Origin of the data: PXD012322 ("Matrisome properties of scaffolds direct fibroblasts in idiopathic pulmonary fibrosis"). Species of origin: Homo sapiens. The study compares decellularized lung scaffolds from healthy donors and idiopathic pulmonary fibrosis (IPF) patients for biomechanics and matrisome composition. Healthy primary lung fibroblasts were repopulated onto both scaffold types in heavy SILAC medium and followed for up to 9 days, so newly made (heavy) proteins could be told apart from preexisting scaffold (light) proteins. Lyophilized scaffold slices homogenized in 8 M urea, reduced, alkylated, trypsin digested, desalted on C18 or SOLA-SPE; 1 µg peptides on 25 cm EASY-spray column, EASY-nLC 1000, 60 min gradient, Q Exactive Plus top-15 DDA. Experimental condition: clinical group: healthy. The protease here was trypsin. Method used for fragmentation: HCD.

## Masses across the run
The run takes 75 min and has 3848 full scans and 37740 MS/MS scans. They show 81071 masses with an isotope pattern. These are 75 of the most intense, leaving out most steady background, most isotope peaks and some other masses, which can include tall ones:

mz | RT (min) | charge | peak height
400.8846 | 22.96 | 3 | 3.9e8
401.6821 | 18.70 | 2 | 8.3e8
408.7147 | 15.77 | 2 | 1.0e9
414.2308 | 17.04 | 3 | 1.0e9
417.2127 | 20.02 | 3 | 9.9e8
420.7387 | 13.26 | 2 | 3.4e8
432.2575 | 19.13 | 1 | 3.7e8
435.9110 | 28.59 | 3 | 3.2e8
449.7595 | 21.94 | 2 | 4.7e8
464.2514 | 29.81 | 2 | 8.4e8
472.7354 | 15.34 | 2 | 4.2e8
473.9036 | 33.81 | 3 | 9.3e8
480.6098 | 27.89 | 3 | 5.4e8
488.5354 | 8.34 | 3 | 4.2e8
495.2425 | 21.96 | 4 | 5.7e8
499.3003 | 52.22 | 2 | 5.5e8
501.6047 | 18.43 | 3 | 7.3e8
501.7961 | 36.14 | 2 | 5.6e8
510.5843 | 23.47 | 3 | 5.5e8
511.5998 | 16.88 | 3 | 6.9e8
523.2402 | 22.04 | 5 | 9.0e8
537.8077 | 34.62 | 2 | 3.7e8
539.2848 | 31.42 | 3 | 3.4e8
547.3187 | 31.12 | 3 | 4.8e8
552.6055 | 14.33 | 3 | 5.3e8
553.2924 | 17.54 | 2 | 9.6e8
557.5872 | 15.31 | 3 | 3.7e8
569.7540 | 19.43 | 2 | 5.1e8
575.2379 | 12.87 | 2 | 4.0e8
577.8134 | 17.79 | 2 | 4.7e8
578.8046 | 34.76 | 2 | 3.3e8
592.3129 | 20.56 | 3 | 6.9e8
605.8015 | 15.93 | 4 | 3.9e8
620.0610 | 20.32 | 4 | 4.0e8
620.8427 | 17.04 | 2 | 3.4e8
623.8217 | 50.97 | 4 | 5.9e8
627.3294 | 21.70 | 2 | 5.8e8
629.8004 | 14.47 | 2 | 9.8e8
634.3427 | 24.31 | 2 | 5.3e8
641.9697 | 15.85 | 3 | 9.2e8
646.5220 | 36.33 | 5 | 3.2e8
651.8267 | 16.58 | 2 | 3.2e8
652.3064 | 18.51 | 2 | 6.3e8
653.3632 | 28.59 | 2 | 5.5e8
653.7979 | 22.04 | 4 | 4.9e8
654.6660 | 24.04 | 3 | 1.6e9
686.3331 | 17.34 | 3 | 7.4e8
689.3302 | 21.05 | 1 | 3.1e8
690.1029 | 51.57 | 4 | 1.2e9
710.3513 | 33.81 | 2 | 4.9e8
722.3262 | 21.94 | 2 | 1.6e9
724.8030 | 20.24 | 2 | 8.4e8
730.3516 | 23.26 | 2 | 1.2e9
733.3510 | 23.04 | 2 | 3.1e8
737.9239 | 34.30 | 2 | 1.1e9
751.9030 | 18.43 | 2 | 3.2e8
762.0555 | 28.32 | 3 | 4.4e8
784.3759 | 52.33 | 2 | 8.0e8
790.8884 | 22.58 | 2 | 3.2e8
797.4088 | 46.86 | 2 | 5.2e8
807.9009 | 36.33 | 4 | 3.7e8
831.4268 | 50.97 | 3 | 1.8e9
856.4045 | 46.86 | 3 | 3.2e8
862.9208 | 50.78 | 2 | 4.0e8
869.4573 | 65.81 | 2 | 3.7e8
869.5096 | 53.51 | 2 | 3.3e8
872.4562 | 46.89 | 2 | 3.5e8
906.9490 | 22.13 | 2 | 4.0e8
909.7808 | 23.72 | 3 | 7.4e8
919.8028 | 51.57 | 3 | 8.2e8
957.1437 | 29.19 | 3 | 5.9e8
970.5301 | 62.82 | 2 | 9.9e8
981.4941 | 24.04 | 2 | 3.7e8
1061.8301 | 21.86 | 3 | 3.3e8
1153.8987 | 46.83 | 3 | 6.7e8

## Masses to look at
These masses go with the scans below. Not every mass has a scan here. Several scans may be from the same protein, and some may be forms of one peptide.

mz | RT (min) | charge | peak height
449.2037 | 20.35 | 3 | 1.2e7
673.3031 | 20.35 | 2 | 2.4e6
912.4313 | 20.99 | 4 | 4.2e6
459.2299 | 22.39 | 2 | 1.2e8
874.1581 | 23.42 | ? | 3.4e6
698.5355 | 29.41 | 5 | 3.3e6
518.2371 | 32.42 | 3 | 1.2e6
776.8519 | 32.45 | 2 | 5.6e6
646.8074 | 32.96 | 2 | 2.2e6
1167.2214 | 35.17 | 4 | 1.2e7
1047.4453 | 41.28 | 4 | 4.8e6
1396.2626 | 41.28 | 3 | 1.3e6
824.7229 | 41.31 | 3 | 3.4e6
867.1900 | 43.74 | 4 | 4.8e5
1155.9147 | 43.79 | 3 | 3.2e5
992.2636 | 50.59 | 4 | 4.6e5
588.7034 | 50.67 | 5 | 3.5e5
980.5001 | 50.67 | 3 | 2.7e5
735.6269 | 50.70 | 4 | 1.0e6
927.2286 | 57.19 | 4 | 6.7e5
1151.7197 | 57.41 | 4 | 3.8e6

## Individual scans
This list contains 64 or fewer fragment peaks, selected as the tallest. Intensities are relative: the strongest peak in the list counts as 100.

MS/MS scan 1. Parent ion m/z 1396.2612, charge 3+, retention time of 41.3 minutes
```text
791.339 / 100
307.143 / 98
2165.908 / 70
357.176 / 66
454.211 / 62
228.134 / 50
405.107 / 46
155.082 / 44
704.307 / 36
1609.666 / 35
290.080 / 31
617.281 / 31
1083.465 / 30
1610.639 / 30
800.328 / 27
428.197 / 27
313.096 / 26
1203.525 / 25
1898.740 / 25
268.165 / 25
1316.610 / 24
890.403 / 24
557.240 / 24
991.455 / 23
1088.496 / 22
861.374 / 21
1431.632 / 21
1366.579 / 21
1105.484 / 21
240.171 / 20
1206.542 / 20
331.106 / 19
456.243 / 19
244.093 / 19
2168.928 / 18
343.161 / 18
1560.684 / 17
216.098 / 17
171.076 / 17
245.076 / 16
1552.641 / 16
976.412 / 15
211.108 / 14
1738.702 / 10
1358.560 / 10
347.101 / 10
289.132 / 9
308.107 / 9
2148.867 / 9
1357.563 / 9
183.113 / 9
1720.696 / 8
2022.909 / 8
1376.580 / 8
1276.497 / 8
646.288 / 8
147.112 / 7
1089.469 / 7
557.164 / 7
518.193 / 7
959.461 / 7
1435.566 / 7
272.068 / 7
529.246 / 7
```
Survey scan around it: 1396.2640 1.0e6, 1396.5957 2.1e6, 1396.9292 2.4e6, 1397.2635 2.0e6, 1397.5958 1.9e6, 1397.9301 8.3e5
What each peak is: 147.112 (y1); 307.143 (y2); 454.211 (y3); 617.281 (y4); 704.307 (y5); 791.339 (y6); 890.403 (y7); 991.455 (y8); 1105.484 (y9); 1206.542 (y10); 1366.579 (y11); 1552.641 (y13); 1609.666 (y14); 1738.702 (y15); 1898.740 (y16); 2165.908 (y19); 1083.465 (y19++); 1358.560 (y35+++); 228.134 (b2); 357.176 (b3); 456.243 (b4); 959.461 (b8); 1088.496 (b9); 1203.525 (b10); 1316.610 (b11); 1431.632 (b12); 1560.684 (b13); 1720.696 (b14); 289.132 (y2-H2O); 2148.867 (y19-NH3); 211.108 (b2-NH3); 155.082 (internal PG); 216.098 (internal SQ); 244.093 (internal NE); 245.076 (internal ED); 268.165 (internal IPG); 272.068 (internal C(cam)E-H2O); 290.080 (internal C(cam)E); 308.107 (internal FC(cam)); 343.161 (internal NEV); 347.101 (internal C(cam)EG); 405.107 (internal C(cam)ED); 428.197 (internal PGIC(cam)); 518.193 (internal C(cam)EDI); 557.240 (internal PGIC(cam)E)
Peptide call: LNEVSQKC(cam)EDIDEC(cam)STIPGIC(cam)EGGEC(cam)TNTVSSYFC(cam)K
Confidence in the match: 0.99

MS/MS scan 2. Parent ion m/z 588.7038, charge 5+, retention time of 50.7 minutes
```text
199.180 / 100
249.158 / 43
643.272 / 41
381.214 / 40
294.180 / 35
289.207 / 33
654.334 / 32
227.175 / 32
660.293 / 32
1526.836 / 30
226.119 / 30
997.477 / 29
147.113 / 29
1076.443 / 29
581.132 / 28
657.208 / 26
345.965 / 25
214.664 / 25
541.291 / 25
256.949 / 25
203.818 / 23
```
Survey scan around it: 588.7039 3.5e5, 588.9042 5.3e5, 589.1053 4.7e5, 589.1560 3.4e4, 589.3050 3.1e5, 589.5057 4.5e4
What each peak is: 147.113 (y1); 294.180 (y2); 381.214 (y3); 654.334 (y5); 997.477 (y8); 660.293 (b6); 643.272 (b6-NH3)
Peptide call: DSNKNTLIIYLDKVSHTVEDC(cam)LSFK
Confidence in the match: 0.90

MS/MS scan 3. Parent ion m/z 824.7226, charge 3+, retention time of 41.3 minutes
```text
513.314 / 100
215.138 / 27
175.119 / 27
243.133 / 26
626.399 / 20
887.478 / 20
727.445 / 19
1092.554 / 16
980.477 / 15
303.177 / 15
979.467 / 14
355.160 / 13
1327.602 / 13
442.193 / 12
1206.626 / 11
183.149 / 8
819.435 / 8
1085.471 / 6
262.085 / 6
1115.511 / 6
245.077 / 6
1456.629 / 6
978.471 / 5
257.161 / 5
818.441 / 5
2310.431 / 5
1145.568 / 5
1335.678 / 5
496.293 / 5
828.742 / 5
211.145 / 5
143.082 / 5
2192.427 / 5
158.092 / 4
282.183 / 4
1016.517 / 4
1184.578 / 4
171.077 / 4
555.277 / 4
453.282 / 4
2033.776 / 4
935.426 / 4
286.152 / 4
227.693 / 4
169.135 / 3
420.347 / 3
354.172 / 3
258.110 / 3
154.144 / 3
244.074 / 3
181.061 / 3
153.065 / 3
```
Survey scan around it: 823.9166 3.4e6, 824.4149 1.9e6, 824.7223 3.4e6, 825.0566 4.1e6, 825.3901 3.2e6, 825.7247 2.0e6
What each peak is: 175.119 (y1); 303.177 (y3); 513.314 (y5); 257.161 (y5++); 626.399 (y6); 727.445 (y7); 887.478 (y8); 1016.517 (y9); 1145.568 (y10); 1115.511 (y18++); 243.133 (b2); 1327.602 (b10); 1456.629 (b11); 158.092 (y1-NH3); 286.152 (y3-NH3); 496.293 (y5-NH3); 215.138 (a2); 183.149 (internal LP-CO); 211.145 (internal LP); 244.074 (internal TC(cam)-H2O); 245.077 (internal ED); 262.085 (internal TC(cam)); 282.183 (internal PIA)
Peptide call: LETC(cam)FLRYEDEEC(cam)TLPIAGR
Confidence in the match: 0.90
Looks chimeric with: SPQELLC(cam)GASLISDR/2 at m/z 823.41, with 442.193 (b4); 555.277 (b5); 818.441 (y8); 978.471 (y9)

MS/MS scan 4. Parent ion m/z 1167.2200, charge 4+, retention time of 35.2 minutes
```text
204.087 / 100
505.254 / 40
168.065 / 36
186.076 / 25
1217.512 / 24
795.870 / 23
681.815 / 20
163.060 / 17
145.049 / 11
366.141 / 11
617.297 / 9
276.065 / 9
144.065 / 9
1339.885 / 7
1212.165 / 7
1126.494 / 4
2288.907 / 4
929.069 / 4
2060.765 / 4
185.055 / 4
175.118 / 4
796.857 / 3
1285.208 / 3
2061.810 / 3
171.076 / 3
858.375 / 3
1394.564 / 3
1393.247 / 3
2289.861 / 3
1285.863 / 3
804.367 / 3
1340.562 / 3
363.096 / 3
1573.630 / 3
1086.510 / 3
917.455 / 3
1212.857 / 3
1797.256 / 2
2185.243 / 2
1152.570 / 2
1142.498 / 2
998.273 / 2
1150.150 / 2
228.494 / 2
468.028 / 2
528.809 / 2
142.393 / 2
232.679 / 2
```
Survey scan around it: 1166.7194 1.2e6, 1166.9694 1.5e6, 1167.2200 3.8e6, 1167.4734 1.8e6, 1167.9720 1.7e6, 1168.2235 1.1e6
What each peak is: 175.118 (y1); 505.254 (y4); 804.367 (y7); 917.455 (y8); 617.297 (y10++); 681.815 (y11++); 795.870 (y13++); 276.065 (b2); 363.096 (b3); 1340.562 (y22-NH3++); 144.065 (HexNAc fragment); 168.065 (HexNAc-2H2O); 186.076 (HexNAc-H2O); 204.087 (HexNAc); 366.141 (HexHexNAc); 1217.512 (Y1+++); 1285.208 (Y2+++)
Peptide call: C(cam)DSGFALDSEERN(HexNAc2Hex5)C(cam)TDIDEC(cam)RISPDLC(cam)GR as its M+2 isotope
Confidence in the match: 0.90

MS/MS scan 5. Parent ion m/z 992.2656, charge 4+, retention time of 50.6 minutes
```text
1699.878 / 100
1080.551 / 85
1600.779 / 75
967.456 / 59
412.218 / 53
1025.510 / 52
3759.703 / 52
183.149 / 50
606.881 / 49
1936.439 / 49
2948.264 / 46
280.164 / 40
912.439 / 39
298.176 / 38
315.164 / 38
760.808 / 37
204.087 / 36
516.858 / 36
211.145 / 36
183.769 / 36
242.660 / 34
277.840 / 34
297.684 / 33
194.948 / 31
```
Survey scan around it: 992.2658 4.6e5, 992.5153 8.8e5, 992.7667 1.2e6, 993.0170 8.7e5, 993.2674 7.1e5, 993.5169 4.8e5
What each peak is: 912.439 (y7); 1025.510 (y8); 1600.779 (y14); 1699.878 (y15); 967.456 (b10); 1080.551 (b11); 280.164 (internal PLS-H2O); 298.176 (internal PLS); 315.164 (internal GEK); 412.218 (internal PGEK)
Peptide call: VPGEKGC(cam)PAALPLSNLYETLGVVGSTTTQLYTDRTEK
Confidence in the match: 0.60
Competing matches: other (0.40)

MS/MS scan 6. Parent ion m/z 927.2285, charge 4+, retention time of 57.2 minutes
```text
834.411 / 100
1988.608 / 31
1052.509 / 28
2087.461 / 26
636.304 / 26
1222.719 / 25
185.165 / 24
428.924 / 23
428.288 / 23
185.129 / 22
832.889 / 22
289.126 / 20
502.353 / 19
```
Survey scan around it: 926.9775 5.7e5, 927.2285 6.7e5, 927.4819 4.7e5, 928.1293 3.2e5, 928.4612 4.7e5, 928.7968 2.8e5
What each peak is: 636.304 (y5); 834.411 (y7); 1052.509 (y9)
Peptide call: FSMLVAAIQSAGLTETLNREGVYTVFAPTNEAFR as its M+2 isotope
Confidence in the match: 0.60
Competing matches: other (0.40)

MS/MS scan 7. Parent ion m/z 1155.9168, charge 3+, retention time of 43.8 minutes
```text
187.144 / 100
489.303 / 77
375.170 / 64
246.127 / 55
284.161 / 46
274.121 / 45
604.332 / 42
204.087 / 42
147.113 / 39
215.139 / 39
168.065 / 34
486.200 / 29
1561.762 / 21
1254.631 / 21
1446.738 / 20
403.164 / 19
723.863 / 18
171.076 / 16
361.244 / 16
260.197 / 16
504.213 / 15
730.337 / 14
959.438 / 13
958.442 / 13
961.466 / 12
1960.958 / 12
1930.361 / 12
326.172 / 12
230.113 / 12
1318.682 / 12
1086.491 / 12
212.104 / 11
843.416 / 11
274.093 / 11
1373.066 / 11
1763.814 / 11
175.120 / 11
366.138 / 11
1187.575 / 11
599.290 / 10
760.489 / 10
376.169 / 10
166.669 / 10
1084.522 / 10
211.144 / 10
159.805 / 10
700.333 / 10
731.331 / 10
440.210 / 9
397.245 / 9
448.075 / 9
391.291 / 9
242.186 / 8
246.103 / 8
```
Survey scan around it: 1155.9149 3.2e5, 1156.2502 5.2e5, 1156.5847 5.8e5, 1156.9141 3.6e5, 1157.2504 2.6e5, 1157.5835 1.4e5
What each peak is: 147.113 (y1); 260.197 (y2); 361.244 (y3); 489.303 (y5); 604.332 (y6); 1446.738 (y13); 1561.762 (y14); 215.139 (b2); 375.170 (b3); 242.186 (y2-H2O); 599.290 (b5-H2O); 700.333 (b6-H2O); 187.144 (a2); 212.104 (internal QT-H2O); 230.113 (internal QT); 246.127 (internal IC(cam)-CO); 274.121 (internal IC(cam)); 403.164 (internal C(cam)IE); 504.213 (internal C(cam)IET)
Peptide call: TIC(cam)IETIKGTC(cam)WQTVIDGRC(cam)EININ(deam)GATLK
Confidence in the match: 0.85
Competing matches: other (0.15)

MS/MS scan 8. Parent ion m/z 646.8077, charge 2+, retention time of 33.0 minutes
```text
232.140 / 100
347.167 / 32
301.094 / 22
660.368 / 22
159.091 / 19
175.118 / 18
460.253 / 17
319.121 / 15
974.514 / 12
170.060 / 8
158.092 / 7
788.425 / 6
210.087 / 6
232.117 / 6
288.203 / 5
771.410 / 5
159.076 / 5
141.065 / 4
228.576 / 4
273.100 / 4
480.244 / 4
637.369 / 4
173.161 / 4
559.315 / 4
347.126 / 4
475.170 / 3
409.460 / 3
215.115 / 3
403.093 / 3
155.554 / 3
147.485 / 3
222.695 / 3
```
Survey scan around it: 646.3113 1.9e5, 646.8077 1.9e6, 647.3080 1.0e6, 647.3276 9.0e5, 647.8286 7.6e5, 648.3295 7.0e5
What each peak is: 175.118 (y1); 232.140 (y2); 347.167 (y3); 460.253 (y4); 559.315 (y5); 660.368 (y6); 788.425 (y7); 974.514 (y8); 159.076 (b2); 158.092 (y1-NH3); 215.115 (y2-NH3); 141.065 (b2-H2O); 301.094 (b3-H2O); 159.091 (imm W)
Peptide call: GTC(cam)WQTVIDGR
Confidence in the match: 0.99

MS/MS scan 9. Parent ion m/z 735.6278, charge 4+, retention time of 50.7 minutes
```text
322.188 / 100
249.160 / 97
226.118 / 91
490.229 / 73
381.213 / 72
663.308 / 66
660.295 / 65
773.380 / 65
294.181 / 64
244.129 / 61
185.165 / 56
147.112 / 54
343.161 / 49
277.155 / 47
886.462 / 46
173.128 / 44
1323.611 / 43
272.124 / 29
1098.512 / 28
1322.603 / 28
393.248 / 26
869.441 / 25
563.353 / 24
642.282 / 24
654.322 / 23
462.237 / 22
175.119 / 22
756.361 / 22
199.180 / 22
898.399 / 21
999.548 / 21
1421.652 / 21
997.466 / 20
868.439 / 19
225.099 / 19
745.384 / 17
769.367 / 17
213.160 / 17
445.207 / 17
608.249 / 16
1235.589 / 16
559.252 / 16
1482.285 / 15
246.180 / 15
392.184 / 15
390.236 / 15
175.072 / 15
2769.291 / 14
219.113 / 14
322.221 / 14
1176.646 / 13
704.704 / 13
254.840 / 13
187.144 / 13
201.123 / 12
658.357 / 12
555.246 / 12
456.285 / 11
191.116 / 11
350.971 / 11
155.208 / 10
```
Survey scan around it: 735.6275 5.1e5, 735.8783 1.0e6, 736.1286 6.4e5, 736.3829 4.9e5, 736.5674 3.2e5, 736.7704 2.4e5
Same neutral mass as scan 2, in a different charge state and at about the same time. Shared peaks include that scan's b6, y1, y2, y3, y5 and y8.
What each peak is: 147.112 (y1); 294.181 (y2); 381.213 (y3); 654.322 (y5); 898.399 (y7); 997.466 (y8); 1098.512 (y9); 1322.603 (y11); 445.207 (b4); 559.252 (b5); 660.295 (b6); 773.380 (b7); 886.462 (b8); 999.548 (b9); 277.155 (y2-NH3); 490.229 (y8-H2O++); 642.282 (b6-H2O); 869.441 (b8-NH3); 175.072 (a2); 745.384 (a7); 173.128 (internal TV-CO); 201.123 (internal TV); 225.099 (internal SH); 244.129 (internal DK); 390.236 (internal IIY); 392.184 (internal YLD); 456.285 (internal LDKV); 1323.611 (y11 iso1)
Peptide call: DSNKNTLIIYLDKVSHTVEDC(cam)LSFK
Confidence in the match: 0.99

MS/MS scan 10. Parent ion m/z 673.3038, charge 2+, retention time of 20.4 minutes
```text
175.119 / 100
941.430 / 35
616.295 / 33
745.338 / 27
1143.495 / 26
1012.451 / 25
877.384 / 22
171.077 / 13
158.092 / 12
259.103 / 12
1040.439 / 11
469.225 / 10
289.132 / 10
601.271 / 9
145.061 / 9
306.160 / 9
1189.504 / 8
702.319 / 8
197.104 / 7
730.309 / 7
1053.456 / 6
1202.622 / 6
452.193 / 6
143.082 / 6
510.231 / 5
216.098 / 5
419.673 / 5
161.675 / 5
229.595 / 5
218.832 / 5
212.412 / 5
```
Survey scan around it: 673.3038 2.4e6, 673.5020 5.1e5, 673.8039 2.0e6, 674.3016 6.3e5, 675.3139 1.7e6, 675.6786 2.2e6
What each peak is: 175.119 (y1); 306.160 (y2); 469.225 (y3); 616.295 (y4); 745.338 (y5); 145.061 (b2); 259.103 (b3); 601.271 (b6); 730.309 (b7); 877.384 (b8); 1040.439 (b9); 158.092 (y1-NH3); 289.132 (y2-NH3); 452.193 (y3-NH3); 941.430 (y7-NH3); 702.319 (a7); 1012.451 (a9)
Peptide call: SGNEGREFYMR
Confidence in the match: 0.99

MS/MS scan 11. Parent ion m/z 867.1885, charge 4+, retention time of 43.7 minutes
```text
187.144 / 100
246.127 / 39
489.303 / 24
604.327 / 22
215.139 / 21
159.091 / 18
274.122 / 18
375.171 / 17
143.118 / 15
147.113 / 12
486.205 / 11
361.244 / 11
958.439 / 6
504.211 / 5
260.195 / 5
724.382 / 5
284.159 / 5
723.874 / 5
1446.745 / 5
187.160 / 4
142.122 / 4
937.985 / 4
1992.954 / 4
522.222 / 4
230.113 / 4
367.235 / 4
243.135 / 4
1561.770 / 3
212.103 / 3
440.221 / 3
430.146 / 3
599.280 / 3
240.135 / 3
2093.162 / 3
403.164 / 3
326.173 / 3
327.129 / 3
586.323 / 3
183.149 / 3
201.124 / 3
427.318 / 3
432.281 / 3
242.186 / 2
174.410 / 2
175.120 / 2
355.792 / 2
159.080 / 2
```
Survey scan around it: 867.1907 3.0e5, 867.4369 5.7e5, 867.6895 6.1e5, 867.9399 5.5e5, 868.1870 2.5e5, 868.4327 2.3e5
The same neutral mass as scan 7, at another charge and at about the same time. The peaks in common include that scan's b3, y1, y2, y3, y5, y6, y13 and y14.
What each peak is: 147.113 (y1); 260.195 (y2); 361.244 (y3); 432.281 (y4); 489.303 (y5); 604.327 (y6); 1446.745 (y13); 723.874 (y13++); 1561.770 (y14); 937.985 (y17++); 215.139 (b2); 375.171 (b3); 242.186 (y2-H2O); 586.323 (y6-H2O); 599.280 (b5-H2O); 187.144 (a2); 201.124 (internal TV); 212.103 (internal QT-H2O); 230.113 (internal QT); 243.135 (internal IE); 246.127 (internal IC(cam)-CO); 274.122 (internal IC(cam)); 403.164 (internal C(cam)IE); 504.211 (internal C(cam)IET); 159.091 (imm W); 724.382 (y13++ iso1)
Peptide call: TIC(cam)IETIKGTC(cam)WQTVIDGRC(cam)EININ(deam)GATLK
Confidence in the match: 0.90

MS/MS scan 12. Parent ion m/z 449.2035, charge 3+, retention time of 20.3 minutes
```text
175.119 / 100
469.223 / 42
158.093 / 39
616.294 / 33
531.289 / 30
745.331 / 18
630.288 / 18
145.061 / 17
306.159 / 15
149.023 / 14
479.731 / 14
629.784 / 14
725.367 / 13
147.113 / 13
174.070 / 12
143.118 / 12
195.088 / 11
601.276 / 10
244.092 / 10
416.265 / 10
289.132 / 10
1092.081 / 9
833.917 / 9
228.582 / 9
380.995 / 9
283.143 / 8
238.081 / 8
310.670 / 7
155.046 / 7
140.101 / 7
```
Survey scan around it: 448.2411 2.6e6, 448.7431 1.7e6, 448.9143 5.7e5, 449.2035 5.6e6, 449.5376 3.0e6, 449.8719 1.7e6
Same neutral mass as scan 10, in a different charge state and at about the same time. Shared peaks include that scan's b2, y1, y2, y3, y4 and y5.
What each peak is: 175.119 (y1); 306.159 (y2); 469.223 (y3); 616.294 (y4); 745.331 (y5); 479.731 (y7++); 629.784 (y10++); 145.061 (b2); 158.093 (y1-NH3); 289.132 (y2-NH3); 244.092 (internal NE); 630.288 (y10++ iso1)
Peptide call: SGNEGREFYMR
Confidence in the match: 0.99

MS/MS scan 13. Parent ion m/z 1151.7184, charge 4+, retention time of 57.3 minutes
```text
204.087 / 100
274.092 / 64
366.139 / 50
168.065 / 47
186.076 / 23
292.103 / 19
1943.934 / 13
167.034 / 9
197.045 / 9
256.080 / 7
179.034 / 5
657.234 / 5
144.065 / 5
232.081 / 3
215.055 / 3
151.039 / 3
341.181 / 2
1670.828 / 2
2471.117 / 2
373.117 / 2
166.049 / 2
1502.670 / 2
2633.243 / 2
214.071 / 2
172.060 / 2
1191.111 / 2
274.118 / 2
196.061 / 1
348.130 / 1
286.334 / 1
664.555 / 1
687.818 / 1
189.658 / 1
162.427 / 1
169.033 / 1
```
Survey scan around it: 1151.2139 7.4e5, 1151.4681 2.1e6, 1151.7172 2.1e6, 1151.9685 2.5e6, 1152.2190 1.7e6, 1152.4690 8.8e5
What each peak is: none made
Peptide call: none found

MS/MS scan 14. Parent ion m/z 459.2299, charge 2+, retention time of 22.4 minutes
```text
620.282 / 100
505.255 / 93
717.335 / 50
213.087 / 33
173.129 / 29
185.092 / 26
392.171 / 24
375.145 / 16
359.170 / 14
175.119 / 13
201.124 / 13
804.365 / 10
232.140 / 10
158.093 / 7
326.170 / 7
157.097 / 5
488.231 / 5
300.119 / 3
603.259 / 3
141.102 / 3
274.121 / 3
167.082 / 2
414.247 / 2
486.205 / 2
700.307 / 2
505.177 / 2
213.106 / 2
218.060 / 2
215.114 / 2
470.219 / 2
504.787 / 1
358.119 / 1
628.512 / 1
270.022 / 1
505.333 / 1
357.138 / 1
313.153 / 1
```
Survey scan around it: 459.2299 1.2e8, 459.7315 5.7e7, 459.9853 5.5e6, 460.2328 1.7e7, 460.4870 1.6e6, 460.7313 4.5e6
What each peak is: 175.119 (y1); 232.140 (y2); 392.171 (y3); 505.255 (y4); 620.282 (y5); 717.335 (y6); 359.170 (y6++); 804.365 (y7); 201.124 (b2); 158.093 (y1-NH3); 215.114 (y2-NH3); 375.145 (y3-NH3); 488.231 (y4-NH3); 603.259 (y5-NH3); 700.307 (y6-NH3); 173.129 (a2); 157.097 (internal SP-CO); 167.082 (internal SP-H2O); 185.092 (internal SP); 213.087 (internal PD); 218.060 (internal C(cam)G); 274.121 (internal LC(cam)); 300.119 (internal SPD); 326.170 (internal PDL); 486.205 (internal PDLC(cam))
Peptide call: ISPDLC(cam)GR
Confidence in the match: 0.99

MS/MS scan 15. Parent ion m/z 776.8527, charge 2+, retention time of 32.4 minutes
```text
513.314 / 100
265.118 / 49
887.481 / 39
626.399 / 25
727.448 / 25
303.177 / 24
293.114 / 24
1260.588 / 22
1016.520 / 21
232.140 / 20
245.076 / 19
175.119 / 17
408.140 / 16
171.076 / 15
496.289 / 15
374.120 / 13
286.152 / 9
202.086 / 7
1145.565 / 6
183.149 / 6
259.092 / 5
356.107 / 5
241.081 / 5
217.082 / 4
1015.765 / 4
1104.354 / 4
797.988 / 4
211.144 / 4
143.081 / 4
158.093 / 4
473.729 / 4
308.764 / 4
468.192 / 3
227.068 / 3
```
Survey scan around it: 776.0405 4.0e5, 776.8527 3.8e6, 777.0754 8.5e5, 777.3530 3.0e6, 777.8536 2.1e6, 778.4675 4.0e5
Against scan 3, this peptide measures about 919.46 Da lighter. Recurring here: scan 3's y1, y3, y5, y6, y7, y8, y9 and y10. Moved by the same mass: scan 3's b10 to 408.140 (b3 here).
What each peak is: 175.119 (y1); 232.140 (y2); 303.177 (y3); 513.314 (y5); 626.399 (y6); 727.448 (y7); 887.481 (y8); 1016.520 (y9); 1145.565 (y10); 1260.588 (y11); 293.114 (b2); 408.140 (b3); 158.093 (y1-NH3); 286.152 (y3-NH3); 496.289 (y5-NH3); 265.118 (a2); 183.149 (internal LP-CO); 211.144 (internal LP); 217.082 (internal ED-CO); 227.068 (internal ED-H2O); 241.081 (internal EE-H2O); 245.076 (internal ED); 259.092 (internal EE); 356.107 (internal EDE-H2O); 374.120 (internal EDE)
Peptide call: YEDEEC(cam)TLPIAGR
Confidence in the match: 0.99

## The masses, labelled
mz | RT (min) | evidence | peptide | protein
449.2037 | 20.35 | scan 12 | SGNEGREFYMR | FBLN5
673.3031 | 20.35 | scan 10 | SGNEGREFYMR | FBLN5
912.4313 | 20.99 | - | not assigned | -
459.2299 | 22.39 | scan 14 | ISPDLC(cam)GR | FBN1
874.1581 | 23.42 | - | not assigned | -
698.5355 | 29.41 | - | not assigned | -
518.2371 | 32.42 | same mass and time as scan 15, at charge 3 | YEDEEC(cam)TLPIAGR | FBN1
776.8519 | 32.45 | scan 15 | YEDEEC(cam)TLPIAGR | FBN1
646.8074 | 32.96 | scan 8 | GTC(cam)WQTVIDGR | FBN1
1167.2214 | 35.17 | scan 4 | C(cam)DSGFALDSEERN(HexNAc2Hex5)C(cam)TDIDEC(cam)RISPDLC(cam)GR as its M+2 isotope | FBN1
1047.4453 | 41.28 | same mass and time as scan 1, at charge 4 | LNEVSQKC(cam)EDIDEC(cam)STIPGIC(cam)EGGEC(cam)TNTVSSYFC(cam)K | FBN1
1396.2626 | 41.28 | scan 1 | LNEVSQKC(cam)EDIDEC(cam)STIPGIC(cam)EGGEC(cam)TNTVSSYFC(cam)K | FBN1
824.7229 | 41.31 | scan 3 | LETC(cam)FLRYEDEEC(cam)TLPIAGR | FBN1
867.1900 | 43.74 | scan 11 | TIC(cam)IETIKGTC(cam)WQTVIDGRC(cam)EININ(deam)GATLK | FBN1
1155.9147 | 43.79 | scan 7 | TIC(cam)IETIKGTC(cam)WQTVIDGRC(cam)EININ(deam)GATLK | FBN1
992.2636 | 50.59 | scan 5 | VPGEKGC(cam)PAALPLSNLYETLGVVGSTTTQLYTDRTEK (uncertain) | TGFBI, if the peptide is right
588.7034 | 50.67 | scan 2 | DSNKNTLIIYLDKVSHTVEDC(cam)LSFK | C3 of Bos taurus, a contaminant
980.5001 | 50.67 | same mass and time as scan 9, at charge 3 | DSNKNTLIIYLDKVSHTVEDC(cam)LSFK | C3 of Bos taurus, a contaminant
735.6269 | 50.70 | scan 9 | DSNKNTLIIYLDKVSHTVEDC(cam)LSFK | C3 of Bos taurus, a contaminant
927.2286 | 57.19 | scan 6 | FSMLVAAIQSAGLTETLNREGVYTVFAPTNEAFR as its M+2 isotope (uncertain) | TGFBI, if the peptide is right
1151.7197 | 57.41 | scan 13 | not assigned | -

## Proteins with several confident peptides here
- Scans 1, 3, 4, 7, 8, 11, 14 and 15: 7 peptides of Fibrillin-1 (FBN1, P35555). These scans cover residues 279-314, 843-872, 955-974 and 1055-1083 of its 2871 residues.